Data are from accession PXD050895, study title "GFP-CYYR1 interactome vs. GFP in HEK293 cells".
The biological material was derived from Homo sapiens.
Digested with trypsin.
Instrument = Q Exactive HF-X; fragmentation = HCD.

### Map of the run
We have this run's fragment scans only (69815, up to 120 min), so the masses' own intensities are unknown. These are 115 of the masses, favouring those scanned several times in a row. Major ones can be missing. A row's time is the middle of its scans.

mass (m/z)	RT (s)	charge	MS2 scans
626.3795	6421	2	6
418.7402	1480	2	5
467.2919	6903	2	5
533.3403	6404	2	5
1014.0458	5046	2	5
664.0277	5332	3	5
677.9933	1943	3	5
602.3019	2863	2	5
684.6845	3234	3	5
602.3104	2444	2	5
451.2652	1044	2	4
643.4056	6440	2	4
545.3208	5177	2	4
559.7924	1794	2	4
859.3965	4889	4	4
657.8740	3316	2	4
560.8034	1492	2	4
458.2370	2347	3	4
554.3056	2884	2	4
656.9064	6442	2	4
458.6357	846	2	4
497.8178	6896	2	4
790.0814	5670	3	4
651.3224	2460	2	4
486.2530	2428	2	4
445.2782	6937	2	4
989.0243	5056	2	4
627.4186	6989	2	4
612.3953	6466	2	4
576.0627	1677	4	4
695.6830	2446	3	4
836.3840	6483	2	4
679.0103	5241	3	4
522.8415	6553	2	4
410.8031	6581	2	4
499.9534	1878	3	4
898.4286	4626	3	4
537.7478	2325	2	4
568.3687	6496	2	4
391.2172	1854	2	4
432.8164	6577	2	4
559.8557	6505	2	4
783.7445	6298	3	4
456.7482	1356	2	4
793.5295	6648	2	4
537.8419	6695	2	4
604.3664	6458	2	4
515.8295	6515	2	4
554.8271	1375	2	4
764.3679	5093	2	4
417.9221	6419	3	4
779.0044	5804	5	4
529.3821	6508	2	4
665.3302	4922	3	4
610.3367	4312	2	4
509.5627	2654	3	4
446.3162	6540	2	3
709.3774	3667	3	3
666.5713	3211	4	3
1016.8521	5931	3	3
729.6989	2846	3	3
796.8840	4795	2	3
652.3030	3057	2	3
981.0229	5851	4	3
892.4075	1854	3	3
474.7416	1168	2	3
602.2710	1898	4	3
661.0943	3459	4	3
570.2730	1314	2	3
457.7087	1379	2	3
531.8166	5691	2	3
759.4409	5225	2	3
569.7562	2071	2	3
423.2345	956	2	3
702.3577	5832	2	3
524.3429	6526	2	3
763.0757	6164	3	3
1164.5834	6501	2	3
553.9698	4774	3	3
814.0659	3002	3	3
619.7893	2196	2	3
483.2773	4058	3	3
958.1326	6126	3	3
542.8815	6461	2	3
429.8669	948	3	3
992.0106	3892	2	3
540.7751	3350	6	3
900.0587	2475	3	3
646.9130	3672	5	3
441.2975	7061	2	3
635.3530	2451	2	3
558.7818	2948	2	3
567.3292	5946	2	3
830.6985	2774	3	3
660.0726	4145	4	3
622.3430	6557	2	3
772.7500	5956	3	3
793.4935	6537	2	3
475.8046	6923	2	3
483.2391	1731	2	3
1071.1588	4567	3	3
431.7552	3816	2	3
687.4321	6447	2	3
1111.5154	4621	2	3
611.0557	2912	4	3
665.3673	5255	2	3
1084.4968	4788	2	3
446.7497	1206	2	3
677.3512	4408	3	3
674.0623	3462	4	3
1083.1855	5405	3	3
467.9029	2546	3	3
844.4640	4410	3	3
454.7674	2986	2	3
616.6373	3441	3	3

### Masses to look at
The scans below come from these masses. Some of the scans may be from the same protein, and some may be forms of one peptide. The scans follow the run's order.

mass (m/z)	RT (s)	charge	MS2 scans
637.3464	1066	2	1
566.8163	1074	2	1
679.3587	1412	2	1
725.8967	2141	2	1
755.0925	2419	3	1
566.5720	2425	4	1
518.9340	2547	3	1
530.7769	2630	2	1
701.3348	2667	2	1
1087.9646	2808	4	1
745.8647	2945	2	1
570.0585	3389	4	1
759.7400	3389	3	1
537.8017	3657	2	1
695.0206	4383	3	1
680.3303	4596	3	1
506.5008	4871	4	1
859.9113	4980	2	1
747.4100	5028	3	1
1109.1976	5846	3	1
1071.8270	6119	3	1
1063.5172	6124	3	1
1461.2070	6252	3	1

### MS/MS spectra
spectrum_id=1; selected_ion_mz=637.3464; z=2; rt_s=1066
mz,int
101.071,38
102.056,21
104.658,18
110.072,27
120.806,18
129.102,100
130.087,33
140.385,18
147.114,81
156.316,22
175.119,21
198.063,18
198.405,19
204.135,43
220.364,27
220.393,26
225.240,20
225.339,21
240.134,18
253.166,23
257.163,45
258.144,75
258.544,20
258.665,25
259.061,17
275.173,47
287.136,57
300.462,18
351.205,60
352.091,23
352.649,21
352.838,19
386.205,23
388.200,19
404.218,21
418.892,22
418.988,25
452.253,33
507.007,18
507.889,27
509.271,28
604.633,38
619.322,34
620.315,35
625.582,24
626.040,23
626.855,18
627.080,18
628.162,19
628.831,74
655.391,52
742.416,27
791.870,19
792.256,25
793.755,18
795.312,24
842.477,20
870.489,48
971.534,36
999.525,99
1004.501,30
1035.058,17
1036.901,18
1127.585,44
Best match: IRATVNSQEQK [0.99]
From: Dual specificity mitogen-activated protein kinase kinase 3 (MAP2K3, P46734) (or a close relative)
Peaks accounted for: 129.102 y1-H2O, 999.525 b9, 147.114 y1, 258.144 y2-NH3, 628.831 precursor-NH3^2+, 655.391 b6, 870.489 b8, 275.173 y2, 257.163 y2-H2O, 1127.585 b10, 101.071 imm. Q, 971.534 a9, 130.087 y1-NH3, 1004.501 y9, 742.416 b7, 386.205 y3-H2O, 253.166 b2-NH3, 404.218 y3, 102.056 imm. E

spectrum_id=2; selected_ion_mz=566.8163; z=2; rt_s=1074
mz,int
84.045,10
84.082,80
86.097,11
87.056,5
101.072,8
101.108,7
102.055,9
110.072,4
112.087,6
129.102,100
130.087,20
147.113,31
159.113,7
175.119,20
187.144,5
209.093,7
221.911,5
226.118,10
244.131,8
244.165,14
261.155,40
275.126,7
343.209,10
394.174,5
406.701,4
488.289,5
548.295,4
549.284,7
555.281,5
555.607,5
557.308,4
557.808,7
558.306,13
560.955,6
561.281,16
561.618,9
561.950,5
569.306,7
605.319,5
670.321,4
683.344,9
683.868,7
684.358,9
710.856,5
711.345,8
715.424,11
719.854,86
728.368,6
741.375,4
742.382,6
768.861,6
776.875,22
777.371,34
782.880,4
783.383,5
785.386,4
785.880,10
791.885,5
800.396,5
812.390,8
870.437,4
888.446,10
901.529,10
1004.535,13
Best match: KCSVNLANKR [0.90]
From: Isoform 1 of Four and a half LIM domains protein 1 (FHL1, Q13642-1) (or a close relative)
Peaks accounted for: 84.082 imm. K-NH3, 175.119 y1, 1004.535 y9, 558.306 precursor-NH3^2+, 715.424 y6, 86.097 imm. L/I, 901.529 y8, 557.808 precursor-H2O^2+, 101.108 a1, 112.087 imm. R-NH3, 87.056 imm. N, 488.289 y4, 406.701 b8-H2O^2+

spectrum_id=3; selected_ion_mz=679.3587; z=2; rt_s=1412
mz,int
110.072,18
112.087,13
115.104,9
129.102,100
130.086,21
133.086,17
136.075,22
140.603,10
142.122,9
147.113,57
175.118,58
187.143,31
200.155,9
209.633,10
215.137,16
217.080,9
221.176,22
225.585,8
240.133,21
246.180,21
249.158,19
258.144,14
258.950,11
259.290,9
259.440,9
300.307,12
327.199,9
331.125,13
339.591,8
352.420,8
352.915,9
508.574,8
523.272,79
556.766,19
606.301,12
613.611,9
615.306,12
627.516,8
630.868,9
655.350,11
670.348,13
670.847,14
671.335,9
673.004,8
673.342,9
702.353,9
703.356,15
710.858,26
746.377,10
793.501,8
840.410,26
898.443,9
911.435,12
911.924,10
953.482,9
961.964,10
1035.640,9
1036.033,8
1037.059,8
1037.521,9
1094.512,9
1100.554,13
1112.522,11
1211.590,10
Best match: KEFLHAQEEVK [0.99]
From: 26S proteasome regulatory subunit 6B (PSMC4, P43686)
Peaks accounted for: 129.102 y1-H2O, 147.113 y1, 840.410 y7, 246.180 y2, 130.086 y1-NH3, 240.133 b2-H2O, 556.766 b9^2+, 110.072 imm. H, 703.356 y6, 670.847 precursor-NH3^2+, 258.144 b2, 670.348 precursor-H2O^2+, 1100.554 y9, 606.301 b10^2+, 615.306 y10^2+, 1112.522 b9, 655.350 b5, 1211.590 b10, 953.482 y8, 1094.512 b9-H2O

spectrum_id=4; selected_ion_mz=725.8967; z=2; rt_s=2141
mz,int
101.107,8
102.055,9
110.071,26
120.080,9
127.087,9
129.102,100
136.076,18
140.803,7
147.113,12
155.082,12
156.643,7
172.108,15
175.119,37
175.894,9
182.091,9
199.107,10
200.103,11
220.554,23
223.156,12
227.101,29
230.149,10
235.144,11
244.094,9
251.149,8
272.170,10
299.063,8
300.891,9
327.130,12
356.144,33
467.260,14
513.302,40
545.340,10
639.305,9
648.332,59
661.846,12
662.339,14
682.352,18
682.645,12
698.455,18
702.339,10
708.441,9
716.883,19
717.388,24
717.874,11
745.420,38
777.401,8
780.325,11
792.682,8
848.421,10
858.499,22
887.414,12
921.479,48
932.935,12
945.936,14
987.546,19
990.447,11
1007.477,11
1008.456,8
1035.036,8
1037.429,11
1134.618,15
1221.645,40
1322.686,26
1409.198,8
Best match: KTSFEIAELKER [0.99]
From: YEATS domain-containing protein 4 (YEATS4, O95619)
Peaks accounted for: 1221.645 y10, 745.420 y6, 175.119 y1, 1322.686 y11, 717.388 precursor-NH3^2+, 858.499 y7, 716.883 precursor-H2O^2+, 987.546 y8, 1134.618 y9, 661.846 y11^2+, 545.340 y4, 230.149 b2, 102.055 imm. E, 120.080 imm. F, 101.107 a1

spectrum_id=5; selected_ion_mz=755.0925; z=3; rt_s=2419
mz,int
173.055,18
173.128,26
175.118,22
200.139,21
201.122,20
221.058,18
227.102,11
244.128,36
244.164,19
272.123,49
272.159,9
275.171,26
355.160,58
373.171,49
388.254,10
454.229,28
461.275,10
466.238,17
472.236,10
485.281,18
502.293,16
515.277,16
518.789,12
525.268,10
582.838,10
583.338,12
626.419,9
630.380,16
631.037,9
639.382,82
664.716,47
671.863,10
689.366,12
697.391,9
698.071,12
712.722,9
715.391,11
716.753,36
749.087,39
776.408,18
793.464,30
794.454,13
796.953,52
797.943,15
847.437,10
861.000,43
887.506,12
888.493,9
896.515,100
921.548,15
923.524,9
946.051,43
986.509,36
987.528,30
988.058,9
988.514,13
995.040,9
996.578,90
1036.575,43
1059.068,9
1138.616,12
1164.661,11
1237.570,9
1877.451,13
Best match: DGVTVAVISGEALGIKSKVYTR [0.90]
From: Pirin (PIR, O00625)
Peaks accounted for: 896.515 y17^2+, 996.578 y19^2+, 355.160 b4-H2O, 272.123 b3, 373.171 b4, 664.716 y19^3+, 861.000 y16^2+, 946.051 y18^2+, 749.087 precursor-H2O^3+, 244.128 a3, 716.753 y21^3+, 454.229 b5-H2O, 173.128 int. VT-CO, 175.118 y1, 201.122 int. VT, 173.055 b2, 887.506 y17-H2O^2+, 472.236 b5, 525.268 b6-H2O, 988.058 y19-NH3^2+, 272.159 int. TVA

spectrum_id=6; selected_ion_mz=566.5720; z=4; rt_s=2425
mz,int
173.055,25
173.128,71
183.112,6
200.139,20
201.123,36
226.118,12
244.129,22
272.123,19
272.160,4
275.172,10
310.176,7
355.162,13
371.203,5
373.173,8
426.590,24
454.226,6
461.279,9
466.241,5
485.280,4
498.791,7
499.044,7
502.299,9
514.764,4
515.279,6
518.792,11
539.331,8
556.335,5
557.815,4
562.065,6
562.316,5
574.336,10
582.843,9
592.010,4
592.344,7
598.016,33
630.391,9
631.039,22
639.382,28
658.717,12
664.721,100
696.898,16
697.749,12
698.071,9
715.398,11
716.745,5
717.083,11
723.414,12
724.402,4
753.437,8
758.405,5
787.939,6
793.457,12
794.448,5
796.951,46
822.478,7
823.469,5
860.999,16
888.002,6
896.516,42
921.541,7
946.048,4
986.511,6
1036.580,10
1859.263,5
The same neutral mass as scan 5, in a different charge state and at about the same time. The peaks in common include scan 5's b2, b3, b4, y16^2+, y17^2+, y18^2+, y19^3+ and y21^3+.
Best match: DGVTVAVISGEALGIKSKVYTR [0.90]
From: Pirin (PIR, O00625)
Peaks accounted for: 664.721 y19^3+, 173.128 int. VT-CO, 896.516 y17^2+, 201.123 int. VT, 598.016 y17^3+, 173.055 b2, 631.039 y18^3+, 244.129 a3, 272.123 b3, 860.999 y16^2+, 355.162 b4-H2O, 697.749 y20^3+, 717.083 y21^3+ iso1, 574.336 y16^3+, 373.173 b4, 499.044 y19^4+ iso1, 498.791 y19^4+, 562.065 precursor-H2O^4+, 888.002 y17-NH3^2+, 183.112 int. VT-H2O, 454.226 b5-H2O, 716.745 y21^3+, 562.316 precursor-NH3^4+, 272.160 int. TVA, 946.048 y18^2+

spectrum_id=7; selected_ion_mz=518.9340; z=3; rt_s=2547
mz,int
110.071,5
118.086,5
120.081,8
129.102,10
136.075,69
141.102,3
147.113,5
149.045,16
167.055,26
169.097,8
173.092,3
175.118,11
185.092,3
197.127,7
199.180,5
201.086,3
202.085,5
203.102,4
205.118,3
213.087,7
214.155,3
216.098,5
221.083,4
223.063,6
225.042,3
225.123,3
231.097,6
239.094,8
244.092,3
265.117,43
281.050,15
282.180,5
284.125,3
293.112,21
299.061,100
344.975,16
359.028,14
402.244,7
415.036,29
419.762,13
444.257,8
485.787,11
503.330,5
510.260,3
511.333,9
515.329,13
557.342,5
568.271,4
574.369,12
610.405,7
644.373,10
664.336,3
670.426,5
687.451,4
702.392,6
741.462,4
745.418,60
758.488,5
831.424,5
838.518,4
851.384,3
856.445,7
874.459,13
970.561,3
Best match: NEVNHAIDRVTTSV [0.60]
From: Leucine-rich repeat-containing protein 1 (LRRC1, Q9BTT6), if the peptide is right
Peaks accounted for: 644.373 y6-H2O, 118.086 y1, 110.071 imm. H, 216.098 a2, 205.118 y2, 244.092 b2
Likely also present: YETELNLR, 2+, precursor 519.27. Ions: 175.118 y1, 293.112 b2, 402.244 y3, 515.329 y4, 745.418 y6, 874.459 y7

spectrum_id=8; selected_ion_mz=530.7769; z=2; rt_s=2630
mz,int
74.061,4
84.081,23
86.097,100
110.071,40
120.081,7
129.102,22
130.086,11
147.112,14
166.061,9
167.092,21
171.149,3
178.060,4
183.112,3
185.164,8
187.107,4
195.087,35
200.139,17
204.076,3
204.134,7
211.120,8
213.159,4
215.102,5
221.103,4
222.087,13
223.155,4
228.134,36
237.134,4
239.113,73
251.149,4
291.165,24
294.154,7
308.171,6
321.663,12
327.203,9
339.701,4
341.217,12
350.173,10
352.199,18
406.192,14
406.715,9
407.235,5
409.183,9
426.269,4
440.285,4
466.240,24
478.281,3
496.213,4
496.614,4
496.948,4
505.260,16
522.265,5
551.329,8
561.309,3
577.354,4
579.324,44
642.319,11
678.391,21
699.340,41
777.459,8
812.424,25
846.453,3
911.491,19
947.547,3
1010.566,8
Best match: VDCANGIGALK [0.60]
From: Phosphoacetylglucosamine mutase (PGM3, O95394), if the peptide is right
Peaks accounted for: 86.097 imm. L/I, 84.081 imm. K-NH3, 129.102 y1-H2O, 147.112 y1, 130.086 y1-NH3, 522.265 precursor-NH3^2+, 215.102 b2, 187.107 a2, 846.453 y9

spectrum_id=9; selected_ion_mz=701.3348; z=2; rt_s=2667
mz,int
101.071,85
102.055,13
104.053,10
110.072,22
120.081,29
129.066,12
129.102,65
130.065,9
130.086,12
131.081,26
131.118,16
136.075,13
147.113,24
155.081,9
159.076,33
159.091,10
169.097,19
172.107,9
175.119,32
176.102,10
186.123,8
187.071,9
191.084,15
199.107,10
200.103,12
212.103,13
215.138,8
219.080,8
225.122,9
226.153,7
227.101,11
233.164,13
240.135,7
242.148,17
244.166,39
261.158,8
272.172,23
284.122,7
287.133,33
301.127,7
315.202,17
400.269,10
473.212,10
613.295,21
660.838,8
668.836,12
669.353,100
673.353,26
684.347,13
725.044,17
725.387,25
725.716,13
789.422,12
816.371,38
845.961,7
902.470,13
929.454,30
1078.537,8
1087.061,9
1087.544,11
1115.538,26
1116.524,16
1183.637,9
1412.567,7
Best match: SAQWLDQEEAPK [0.99]
From: Histone-lysine N-methyltransferase SETMAR (SETMAR, Q53H47)
Peaks accounted for: 101.071 imm. Q, 129.102 y1-H2O, 244.166 y2, 816.371 y7, 287.133 b3, 159.076 b2, 929.454 y8, 1115.538 y9, 131.081 a2, 147.113 y1, 613.295 y10-H2O^2+, 315.202 y3, 102.055 imm. E, 130.086 y1-NH3, 159.091 imm. W, 473.212 b4, 226.153 y2-H2O

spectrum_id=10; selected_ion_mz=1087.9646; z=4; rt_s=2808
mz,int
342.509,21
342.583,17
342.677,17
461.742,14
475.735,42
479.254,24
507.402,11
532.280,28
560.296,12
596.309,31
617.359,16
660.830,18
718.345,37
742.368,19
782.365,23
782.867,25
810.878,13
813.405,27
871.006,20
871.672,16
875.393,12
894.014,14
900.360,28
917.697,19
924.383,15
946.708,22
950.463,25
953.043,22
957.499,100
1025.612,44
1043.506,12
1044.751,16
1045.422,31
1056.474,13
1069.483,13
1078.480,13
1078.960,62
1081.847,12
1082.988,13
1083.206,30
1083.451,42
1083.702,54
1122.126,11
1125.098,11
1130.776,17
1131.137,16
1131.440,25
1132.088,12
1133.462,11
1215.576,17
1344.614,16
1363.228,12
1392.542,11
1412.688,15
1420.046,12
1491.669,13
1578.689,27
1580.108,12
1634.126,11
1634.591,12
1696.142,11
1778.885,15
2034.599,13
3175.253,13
Best match: LLRDDEAHLQEDQGEEECFHDCSASFEEEPGADKVENK [0.90]
From: Tetratricopeptide repeat protein 1 (TTC1, Q99614)
Peaks accounted for: 957.499 y9, 1083.702 precursor-NH3^4+, 1083.451 precursor-H2O^4+, 475.735 b8^2+, 718.345 b12^2+, 1045.422 b27^3+, 596.309 b10^2+, 532.280 b9^2+, 813.405 b7, 1578.689 y14, 950.463 b8, 1131.440 b29^3+, 782.867 b13^2+ iso1, 479.254 y9^2+, 782.365 b13^2+, 742.368 b6, 660.830 b11^2+, 1215.576 y11, 617.359 y5, 871.672 b22^3+, 1344.614 y12, 924.383 b24^3+, 810.878 b14^2+, 1491.669 y13, 875.393 b15^2+

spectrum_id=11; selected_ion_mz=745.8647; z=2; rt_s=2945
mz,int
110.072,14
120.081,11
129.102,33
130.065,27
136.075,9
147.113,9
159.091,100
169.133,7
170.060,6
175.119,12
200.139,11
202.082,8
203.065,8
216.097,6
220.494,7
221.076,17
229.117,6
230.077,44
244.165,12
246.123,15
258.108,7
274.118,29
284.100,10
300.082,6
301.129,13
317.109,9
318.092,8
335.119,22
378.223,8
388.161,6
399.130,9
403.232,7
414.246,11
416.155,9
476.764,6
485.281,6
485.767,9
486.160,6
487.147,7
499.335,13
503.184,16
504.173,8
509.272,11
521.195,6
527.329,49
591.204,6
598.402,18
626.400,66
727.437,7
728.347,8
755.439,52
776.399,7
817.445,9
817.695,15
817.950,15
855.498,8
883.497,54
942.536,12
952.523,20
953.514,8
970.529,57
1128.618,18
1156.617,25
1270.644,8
Best match: RVSAIVEQSWNDS [0.99]
From: Ubiquitin-conjugating enzyme E2 B (UBE2B, P63146)
Peaks accounted for: 159.091 imm. W, 626.400 b6, 970.529 b9, 883.497 b8, 755.439 b7, 527.329 b5, 230.077 int. ND, 274.118 int. SW, 1156.617 b10, 335.119 y3, 952.523 b9-H2O, 598.402 a6, 1128.618 a10, 221.076 y2, 503.184 y4-H2O, 246.123 int. SW-CO, 301.129 int. WN, 499.335 a5, 942.536 a9, 414.246 b4, 317.109 y3-H2O, 416.155 int. WND, 485.767 b9^2+, 855.498 a8, 378.223 b7^2+, 202.082 int. ND-CO, 504.173 y4-NH3, 203.065 y2-H2O, 318.092 y3-NH3, 1270.644 b11, 258.108 int. EQ, 388.161 int. SWN, 216.097 int. QS, 591.204 y5-NH3, 229.117 int. VE, 476.764 b9-H2O^2+, 521.195 y4

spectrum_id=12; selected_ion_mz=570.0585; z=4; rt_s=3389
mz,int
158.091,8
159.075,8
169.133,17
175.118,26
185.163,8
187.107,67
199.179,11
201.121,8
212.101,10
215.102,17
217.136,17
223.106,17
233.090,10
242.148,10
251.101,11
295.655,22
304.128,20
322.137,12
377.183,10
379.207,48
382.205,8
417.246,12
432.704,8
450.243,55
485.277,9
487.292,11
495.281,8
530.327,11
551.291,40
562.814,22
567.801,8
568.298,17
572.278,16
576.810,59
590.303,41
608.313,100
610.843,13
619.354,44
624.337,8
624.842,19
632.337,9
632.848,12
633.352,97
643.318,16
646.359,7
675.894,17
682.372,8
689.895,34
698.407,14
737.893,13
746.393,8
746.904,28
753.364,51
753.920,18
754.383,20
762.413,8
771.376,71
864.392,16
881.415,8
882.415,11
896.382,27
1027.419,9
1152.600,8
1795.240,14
Best match: YSALHAKPNGLILQYGTAGFR [0.99]
From: Phosphoacetylglucosamine mutase (PGM3, O95394)
Peaks accounted for: 608.313 y6, 633.352 b12^2+, 771.376 y7, 576.810 b11^2+, 450.243 y4, 753.364 y7-H2O, 379.207 y3, 590.303 y6-H2O, 551.291 y5, 689.895 b13^2+, 175.118 y1, 295.655 y6-H2O^2+, 304.128 b3-H2O, 754.383 b7-NH3, 624.842 b12-NH3^2+, 753.920 b14^2+, 568.298 b11-NH3^2+, 223.106 a2, 643.318 b6, 572.278 b5, 610.843 y11-H2O^2+, 322.137 b3, 882.415 y8-NH3, 251.101 b2, 212.101 int. PN, 233.090 b2-H2O, 242.148 int. LQ, 377.183 y7-H2O^2+, 1152.600 b11, 567.801 b11-H2O^2+, 881.415 y8-H2O, 382.205 int. PNGL, 159.075 int. SA, 158.091 y1-NH3

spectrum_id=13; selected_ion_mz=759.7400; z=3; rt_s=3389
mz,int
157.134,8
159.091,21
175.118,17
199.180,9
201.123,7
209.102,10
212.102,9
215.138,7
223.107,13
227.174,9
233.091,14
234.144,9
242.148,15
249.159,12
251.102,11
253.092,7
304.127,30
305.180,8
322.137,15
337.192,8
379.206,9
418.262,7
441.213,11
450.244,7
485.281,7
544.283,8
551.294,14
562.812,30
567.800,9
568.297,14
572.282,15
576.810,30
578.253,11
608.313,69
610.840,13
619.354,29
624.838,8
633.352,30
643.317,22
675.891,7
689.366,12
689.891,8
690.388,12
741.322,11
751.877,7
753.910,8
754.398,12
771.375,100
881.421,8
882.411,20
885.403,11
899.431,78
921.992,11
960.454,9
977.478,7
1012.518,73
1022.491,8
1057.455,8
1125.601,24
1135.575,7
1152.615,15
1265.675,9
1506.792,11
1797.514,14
The same neutral mass as scan 12, at another charge and at about the same time. Recurring here: scan 12's b12^2+, b13^2+, y1, y3, y4, y5, y6 and y7.
Best match: YSALHAKPNGLILQYGTAGFR [0.99]
From: Phosphoacetylglucosamine mutase (PGM3, O95394)
Peaks accounted for: 771.375 y7, 899.431 y8, 1012.518 y9, 608.313 y6, 576.810 b11^2+, 633.352 b12^2+, 304.127 b3-H2O, 1125.601 y10, 643.317 b6, 882.411 y8-NH3, 175.118 y1, 572.282 b5, 242.148 int. LQ, 1152.615 b11, 322.137 b3, 568.297 b11-NH3^2+, 551.294 y5, 233.091 b2-H2O, 610.840 y11-H2O^2+, 223.107 a2, 690.388 b13^2+ iso1, 441.213 y8-H2O^2+, 921.992 y17^2+, 251.102 b2, 1506.792 y14, 209.102 int. HA, 379.206 y3, 199.180 int. LI-CO, 227.174 int. LI, 567.800 b11-H2O^2+, 212.102 int. PN, 624.838 b12-NH3^2+, 753.910 y14^2+, 689.891 b13^2+, 544.283 a5, 881.421 y8-H2O, 1022.491 b10-NH3, 1135.575 b11-NH3, 450.244 y4

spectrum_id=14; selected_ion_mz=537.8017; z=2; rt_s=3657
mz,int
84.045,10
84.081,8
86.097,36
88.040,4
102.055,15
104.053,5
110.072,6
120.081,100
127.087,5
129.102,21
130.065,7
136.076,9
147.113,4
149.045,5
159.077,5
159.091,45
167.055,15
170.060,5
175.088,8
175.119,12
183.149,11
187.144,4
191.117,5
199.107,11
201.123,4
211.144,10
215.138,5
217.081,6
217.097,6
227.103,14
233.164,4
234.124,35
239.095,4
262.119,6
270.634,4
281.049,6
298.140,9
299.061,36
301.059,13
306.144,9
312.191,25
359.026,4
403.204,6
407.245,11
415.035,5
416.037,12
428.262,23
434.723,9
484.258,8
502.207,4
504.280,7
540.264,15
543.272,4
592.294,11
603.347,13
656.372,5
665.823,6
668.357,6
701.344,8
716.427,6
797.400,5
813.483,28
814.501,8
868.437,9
Best match: NFPLVISER [0.99]
From: G protein-coupled receptor kinase 3 (GRK3, P35626)
Peaks accounted for: 120.081 imm. F, 86.097 imm. L/I, 234.124 a2, 813.483 y7, 102.055 imm. E, 603.347 y5, 175.119 y1, 407.245 y7^2+, 84.045 imm. E-H2O, 504.280 y4, 262.119 b2, 716.427 y6
Likely also present: EGFWPEAFSEVAEKHNNR, 4+, precursor 537.50. Ions: 403.204 y3, 540.264 y4, 668.357 y5, 797.400 y6, 868.437 y7

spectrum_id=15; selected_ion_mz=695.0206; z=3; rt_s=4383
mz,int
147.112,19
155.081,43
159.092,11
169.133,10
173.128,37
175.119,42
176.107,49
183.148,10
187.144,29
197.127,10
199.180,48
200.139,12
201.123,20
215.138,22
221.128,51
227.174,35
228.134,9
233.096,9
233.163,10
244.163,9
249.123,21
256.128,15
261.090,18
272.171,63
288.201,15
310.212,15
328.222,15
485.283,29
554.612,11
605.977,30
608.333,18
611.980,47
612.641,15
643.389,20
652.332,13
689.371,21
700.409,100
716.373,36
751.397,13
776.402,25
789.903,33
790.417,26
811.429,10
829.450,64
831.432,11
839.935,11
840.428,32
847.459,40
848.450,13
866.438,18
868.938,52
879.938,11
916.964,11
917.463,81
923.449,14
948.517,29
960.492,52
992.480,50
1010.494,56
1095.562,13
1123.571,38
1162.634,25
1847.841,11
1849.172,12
Best match: [+42.0106]-AGPRVEVDGSIMEGGGQILR [0.90]
From: RNA 3'-terminal phosphate cyclase (RTCA, O00442)
Peaks accounted for: 700.409 y7, 829.450 y8, 1010.494 b10, 960.492 y9, 992.480 b10-H2O, 175.119 y1, 1123.571 b11, 716.373 y14^2+, 643.389 y6, 866.438 b8, 288.201 y2, 923.449 b9, 751.397 b7, 652.332 b6, 811.429 y8-H2O

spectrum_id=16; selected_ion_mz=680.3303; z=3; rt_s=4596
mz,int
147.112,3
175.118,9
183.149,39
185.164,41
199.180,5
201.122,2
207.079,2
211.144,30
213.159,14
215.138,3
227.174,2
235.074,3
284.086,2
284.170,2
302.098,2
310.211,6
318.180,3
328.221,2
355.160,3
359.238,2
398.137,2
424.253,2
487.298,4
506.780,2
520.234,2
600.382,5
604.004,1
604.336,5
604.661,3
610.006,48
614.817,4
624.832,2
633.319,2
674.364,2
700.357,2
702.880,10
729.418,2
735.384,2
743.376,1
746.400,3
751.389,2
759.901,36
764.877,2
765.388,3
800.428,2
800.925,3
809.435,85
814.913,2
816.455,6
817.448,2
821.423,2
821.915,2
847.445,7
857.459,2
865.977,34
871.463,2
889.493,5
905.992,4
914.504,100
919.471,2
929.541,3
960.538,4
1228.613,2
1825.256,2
Best match: M[+15.9949]SYLELMEHPFFTLHK [0.90]
From: Dual specificity mitogen-activated protein kinase kinase 3 (MAP2K3, P46734)
Peaks accounted for: 889.493 y7, 235.074 b2, 147.112 y1, 398.137 b3, 207.079 a2, 821.423 y13^2+, 284.170 y2, 764.877 y12^2+, 700.357 y11^2+
Likely also present: LVPLVNGVREFSEIQLAR, 3+, precursor 680.72. Ions: 175.118 y1, 213.159 b2, 310.211 b3, 359.238 y3, 487.298 y4, 600.382 y5, 729.418 y6, 816.455 y7

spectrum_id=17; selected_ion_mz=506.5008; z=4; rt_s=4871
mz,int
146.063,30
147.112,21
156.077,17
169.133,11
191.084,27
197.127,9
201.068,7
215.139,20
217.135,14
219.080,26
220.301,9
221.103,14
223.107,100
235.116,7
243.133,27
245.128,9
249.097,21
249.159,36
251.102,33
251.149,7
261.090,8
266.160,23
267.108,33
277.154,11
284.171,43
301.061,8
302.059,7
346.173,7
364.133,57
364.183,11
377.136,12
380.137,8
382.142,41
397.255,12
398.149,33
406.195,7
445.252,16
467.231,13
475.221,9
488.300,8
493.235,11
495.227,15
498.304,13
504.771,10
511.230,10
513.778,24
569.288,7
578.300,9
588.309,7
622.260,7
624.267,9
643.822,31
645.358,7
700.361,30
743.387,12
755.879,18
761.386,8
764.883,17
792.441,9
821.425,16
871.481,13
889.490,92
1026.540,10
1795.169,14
Compared with scan 16, this peptide measures about 15.99 Da lighter. The peaks in common include scan 16's y1, y2, y7, y11^2+, y12^2+ and y13^2+. Moved by the same mass: that scan's b2 to 219.080, b3 to 382.142.
Best match: MSYLELMEHPFFTLHK [0.99]
From: Dual specificity mitogen-activated protein kinase kinase 3 (MAP2K3, P46734)
Peaks accounted for: 223.107 int. SY-CO, 889.490 y7, 364.133 b3-H2O, 284.171 y2, 382.142 b3, 249.159 int. YL-CO, 267.108 int. EH, 398.149 int. MEH, 251.102 int. SY, 643.822 y10^2+, 700.361 y11^2+, 191.084 a2, 243.133 int. LE, 219.080 b2, 513.778 y8^2+, 266.160 y2-H2O, 249.097 int. EH-H2O, 147.112 y1, 215.139 int. TL, 755.879 y12-H2O^2+, 764.883 y12^2+, 445.252 y7^2+, 821.425 y13^2+, 495.227 b4, 217.135 int. PF-CO, 871.481 y7-H2O, 467.231 a4, 498.304 y4, 743.387 int. PFFTLH, 397.255 y3, 277.154 int. YL, 504.771 y8-H2O^2+, 1026.540 y8, 511.230 int. LMEH, 792.441 y6, 197.127 int. TL-H2O, 245.128 int. PF, 624.267 b5, 578.300 y9^2+, 380.137 int. MEH-H2O, 261.090 int. ME, 569.288 y9-H2O^2+, 251.149 int. LH, 406.195 int. YLE, 201.068 b2-H2O

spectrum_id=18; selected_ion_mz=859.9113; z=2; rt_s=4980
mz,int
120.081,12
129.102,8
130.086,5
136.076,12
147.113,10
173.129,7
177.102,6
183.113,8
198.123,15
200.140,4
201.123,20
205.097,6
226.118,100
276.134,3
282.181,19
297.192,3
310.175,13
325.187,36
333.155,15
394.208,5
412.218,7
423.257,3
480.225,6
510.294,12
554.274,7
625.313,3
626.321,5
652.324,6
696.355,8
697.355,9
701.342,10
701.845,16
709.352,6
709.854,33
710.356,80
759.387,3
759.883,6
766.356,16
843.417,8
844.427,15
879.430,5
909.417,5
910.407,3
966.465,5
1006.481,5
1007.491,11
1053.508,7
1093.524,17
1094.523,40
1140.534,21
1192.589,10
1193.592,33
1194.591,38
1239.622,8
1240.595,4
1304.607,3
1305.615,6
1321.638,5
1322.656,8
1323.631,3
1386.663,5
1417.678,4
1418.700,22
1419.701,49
Best match: GFQFVSSSLPDICYR [0.90]
From: CCHC-type zinc finger nucleic acid binding protein (CNBP, P62633)
Peaks accounted for: 1140.534 y10, 766.356 y6, 333.155 b3, 136.076 imm. Y, 120.081 imm. F, 1053.508 y9, 554.274 y4, 205.097 b2, 480.225 b4, 177.102 a2, 966.465 y8, 1386.663 y12, 879.430 y7

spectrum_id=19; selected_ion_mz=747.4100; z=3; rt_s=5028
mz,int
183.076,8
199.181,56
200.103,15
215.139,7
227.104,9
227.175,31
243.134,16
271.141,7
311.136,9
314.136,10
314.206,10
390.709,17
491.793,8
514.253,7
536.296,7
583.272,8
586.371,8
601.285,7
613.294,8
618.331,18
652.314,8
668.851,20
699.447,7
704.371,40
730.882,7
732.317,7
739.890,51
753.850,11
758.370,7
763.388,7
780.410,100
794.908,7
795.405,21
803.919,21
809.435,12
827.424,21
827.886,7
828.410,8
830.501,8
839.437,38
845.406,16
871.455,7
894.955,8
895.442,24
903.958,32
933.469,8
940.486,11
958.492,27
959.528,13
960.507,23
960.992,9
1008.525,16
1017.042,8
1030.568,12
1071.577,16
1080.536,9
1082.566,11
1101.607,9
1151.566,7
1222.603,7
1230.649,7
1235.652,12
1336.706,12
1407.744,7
Best match: RGVNADKVGIEAAEMLLANLR [0.90]
From: RNA 3'-terminal phosphate cyclase (RTCA, O00442)
Peaks accounted for: 959.528 y8, 1030.568 y9, 1101.607 y10, 586.371 y5, 613.294 b6, 830.501 y7, 1230.649 y11, 699.447 y6
Likely also present: LISPESTVMLLEAQAATGGIIDPHRNEK, 4+, precursor 748.39. Ions: 227.175 b2, 314.206 b3, 780.410 y6, 958.492 b9, 1008.525 y8, 1071.577 b10, 1235.652 y11

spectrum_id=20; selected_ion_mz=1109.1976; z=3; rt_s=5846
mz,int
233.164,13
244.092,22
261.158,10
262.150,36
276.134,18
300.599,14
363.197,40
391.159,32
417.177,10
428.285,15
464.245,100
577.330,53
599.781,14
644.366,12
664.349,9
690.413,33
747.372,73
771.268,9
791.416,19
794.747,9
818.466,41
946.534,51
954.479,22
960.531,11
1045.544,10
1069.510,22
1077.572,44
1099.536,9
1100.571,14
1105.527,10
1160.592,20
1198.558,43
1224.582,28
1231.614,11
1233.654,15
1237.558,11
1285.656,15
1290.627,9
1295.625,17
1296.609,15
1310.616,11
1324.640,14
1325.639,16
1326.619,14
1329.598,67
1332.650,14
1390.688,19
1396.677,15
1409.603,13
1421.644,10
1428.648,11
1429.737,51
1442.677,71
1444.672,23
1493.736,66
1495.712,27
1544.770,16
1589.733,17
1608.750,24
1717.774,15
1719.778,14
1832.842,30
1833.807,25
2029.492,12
Best match: KTVVSEFYDEMIFQDPTAM[+15.9949]MQQLLTTSR [0.98]
From: YEATS domain-containing protein 4 (YEATS4, O95619)
Peaks accounted for: 464.245 y4, 747.372 y13^2+, 1442.677 b12, 1329.598 b11, 1493.736 y13, 577.330 y5, 1429.737 y13-CH4SO, 946.534 y8, 1077.572 y9, 1198.558 b10, 818.466 y7, 363.197 y3, 262.150 y2, 690.413 y6, 391.159 int. FQD, 1832.842 b15, 1224.582 y10, 1608.750 y14, 954.479 b8, 1069.510 b9, 244.092 int. QD, 791.416 b7, 276.134 int. FQ, 1589.733 b13, 1295.625 y11, 1544.770 y14-CH4SO, 428.285 b4, 1396.677 y12, 1717.774 b14, 599.781 b10^2+, 1719.778 y15-NH3, 233.164 int. IF-CO, 644.366 b6, 417.177 int. PTAM[+15.9949], 261.158 int. IF

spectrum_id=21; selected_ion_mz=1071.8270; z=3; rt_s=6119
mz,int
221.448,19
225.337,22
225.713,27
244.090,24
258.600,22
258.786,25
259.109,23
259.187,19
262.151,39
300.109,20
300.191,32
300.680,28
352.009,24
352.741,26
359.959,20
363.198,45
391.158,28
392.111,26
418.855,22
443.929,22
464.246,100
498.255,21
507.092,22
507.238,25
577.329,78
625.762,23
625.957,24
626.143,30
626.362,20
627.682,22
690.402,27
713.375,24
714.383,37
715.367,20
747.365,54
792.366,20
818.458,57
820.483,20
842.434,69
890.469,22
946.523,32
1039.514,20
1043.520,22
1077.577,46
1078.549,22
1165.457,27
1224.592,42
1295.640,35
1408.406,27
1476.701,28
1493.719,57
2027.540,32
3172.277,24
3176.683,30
Relative to scan 20, the neutral mass is about 112.11 Da lighter. The peaks in common include that scan's y6, y7, y8, y9, y10, y11, y13 and y13^2+.
Best match: TVVSEFYDEM[+15.9949]IFQDPTAM[+15.9949]MQQLLTTSR [0.85]
From: YEATS domain-containing protein 4 (YEATS4, O95619)
Peaks accounted for: 464.246 y4, 577.329 y5, 1493.719 y13, 818.458 y7, 747.365 y13^2+, 1077.577 y9, 363.198 y3, 1224.592 y10, 262.151 y2, 1295.640 y11, 300.191 b3, 946.523 y8, 391.158 int. FQD, 1476.701 y13-NH3, 690.402 y6, 392.111 int. DEM[+15.9949], 244.090 int. QD, 498.255 b5-H2O

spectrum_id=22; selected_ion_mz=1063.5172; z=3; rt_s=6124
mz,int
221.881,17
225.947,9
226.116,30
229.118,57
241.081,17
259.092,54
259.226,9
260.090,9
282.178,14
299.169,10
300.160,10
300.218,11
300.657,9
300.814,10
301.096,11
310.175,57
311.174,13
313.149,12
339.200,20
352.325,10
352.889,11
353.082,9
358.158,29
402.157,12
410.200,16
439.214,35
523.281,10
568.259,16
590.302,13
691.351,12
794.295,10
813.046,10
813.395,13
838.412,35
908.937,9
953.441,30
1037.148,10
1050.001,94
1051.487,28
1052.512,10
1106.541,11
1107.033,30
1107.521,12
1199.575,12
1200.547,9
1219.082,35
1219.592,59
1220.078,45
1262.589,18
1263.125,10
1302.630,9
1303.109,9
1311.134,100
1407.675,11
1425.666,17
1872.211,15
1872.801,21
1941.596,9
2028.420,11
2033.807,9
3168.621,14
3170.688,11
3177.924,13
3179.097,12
Best match: [-17.0265]-QVVEEPSPQLPADRFSPEFVDFTAQCLR [0.90]
From: Dual specificity mitogen-activated protein kinase kinase 3 (MAP2K3, P46734)
Peaks accounted for: 1311.134 y23^2+, 1050.001 y18^2+, 1219.592 y21^2+ iso1, 310.175 b3, 838.412 y7, 439.214 b4, 1219.082 y21^2+, 953.441 y8, 358.158 int. VEE, 339.200 int. PQL, 1262.589 y22^2+, 1425.666 y12, 568.259 b5, 410.200 int. PSPQ, 282.178 a3, 590.302 y5, 1199.575 y10, 691.351 y6, 313.149 int. SPQ, 1407.675 y12-H2O, 1106.541 y19^2+, 1052.512 y9, 523.281 int. PSPQL, 1302.630 y23-NH3^2+

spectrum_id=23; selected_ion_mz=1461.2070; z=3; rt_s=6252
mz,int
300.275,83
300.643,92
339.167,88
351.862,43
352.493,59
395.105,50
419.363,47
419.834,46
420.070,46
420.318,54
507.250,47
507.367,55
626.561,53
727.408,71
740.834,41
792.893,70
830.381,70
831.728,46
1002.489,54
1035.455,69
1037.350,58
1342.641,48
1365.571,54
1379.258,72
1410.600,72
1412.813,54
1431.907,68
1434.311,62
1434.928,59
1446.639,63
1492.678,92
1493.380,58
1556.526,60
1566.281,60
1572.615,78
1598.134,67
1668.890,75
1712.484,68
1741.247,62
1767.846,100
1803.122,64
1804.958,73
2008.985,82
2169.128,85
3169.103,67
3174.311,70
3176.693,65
Best match: unassigned

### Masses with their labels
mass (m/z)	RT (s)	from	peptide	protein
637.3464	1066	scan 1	IRATVNSQEQK	MAP2K3 (or a close relative)
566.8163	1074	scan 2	KCSVNLANKR	FHL1 (or a close relative)
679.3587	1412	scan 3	KEFLHAQEEVK	PSMC4
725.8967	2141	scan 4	KTSFEIAELKER	YEATS4
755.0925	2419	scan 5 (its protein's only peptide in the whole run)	DGVTVAVISGEALGIKSKVYTR	PIR (rests on one peptide)
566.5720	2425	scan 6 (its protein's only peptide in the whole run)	DGVTVAVISGEALGIKSKVYTR	PIR (rests on one peptide)
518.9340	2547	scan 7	NEVNHAIDRVTTSV (uncertain)	LRRC1, if the peptide is right
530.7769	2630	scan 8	VDCANGIGALK (uncertain)	PGM3, if the peptide is right
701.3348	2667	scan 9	SAQWLDQEEAPK	SETMAR
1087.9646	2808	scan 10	LLRDDEAHLQEDQGEEECFHDCSASFEEEPGADKVENK	TTC1
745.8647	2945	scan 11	RVSAIVEQSWNDS	UBE2B
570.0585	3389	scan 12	YSALHAKPNGLILQYGTAGFR	PGM3
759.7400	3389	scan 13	YSALHAKPNGLILQYGTAGFR	PGM3
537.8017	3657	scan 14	NFPLVISER	GRK3
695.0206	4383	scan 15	[+42.0106]-AGPRVEVDGSIMEGGGQILR	RTCA
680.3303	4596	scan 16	M[+15.9949]SYLELMEHPFFTLHK	MAP2K3
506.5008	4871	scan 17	MSYLELMEHPFFTLHK	MAP2K3
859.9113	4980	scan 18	GFQFVSSSLPDICYR	CNBP
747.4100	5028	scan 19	RGVNADKVGIEAAEMLLANLR	RTCA
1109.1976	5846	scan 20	KTVVSEFYDEMIFQDPTAM[+15.9949]MQQLLTTSR	YEATS4
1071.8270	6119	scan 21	TVVSEFYDEM[+15.9949]IFQDPTAM[+15.9949]MQQLLTTSR	YEATS4
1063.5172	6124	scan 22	[-17.0265]-QVVEEPSPQLPADRFSPEFVDFTAQCLR	MAP2K3
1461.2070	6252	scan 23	unknown	-

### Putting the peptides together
- Scans 1, 16, 17 and 22: 3 peptides of Dual specificity mitogen-activated protein kinase kinase 3 (MAP2K3, P46734). These scans cover residues 95-105, 280-307 and 314-329 of its 347 residues. 1 of the peptides could also come from a close relative.
- Scans 4, 20 and 21: 3 peptides of YEATS domain-containing protein 4 (YEATS4, O95619). These scans cover residues 132-159 and 189-200 of its 227 residues.
- Scans 15 and 19: 2 peptides of RNA 3'-terminal phosphate cyclase (RTCA, O00442). These scans cover residues 2-21 and 266-286 of its 366 residues.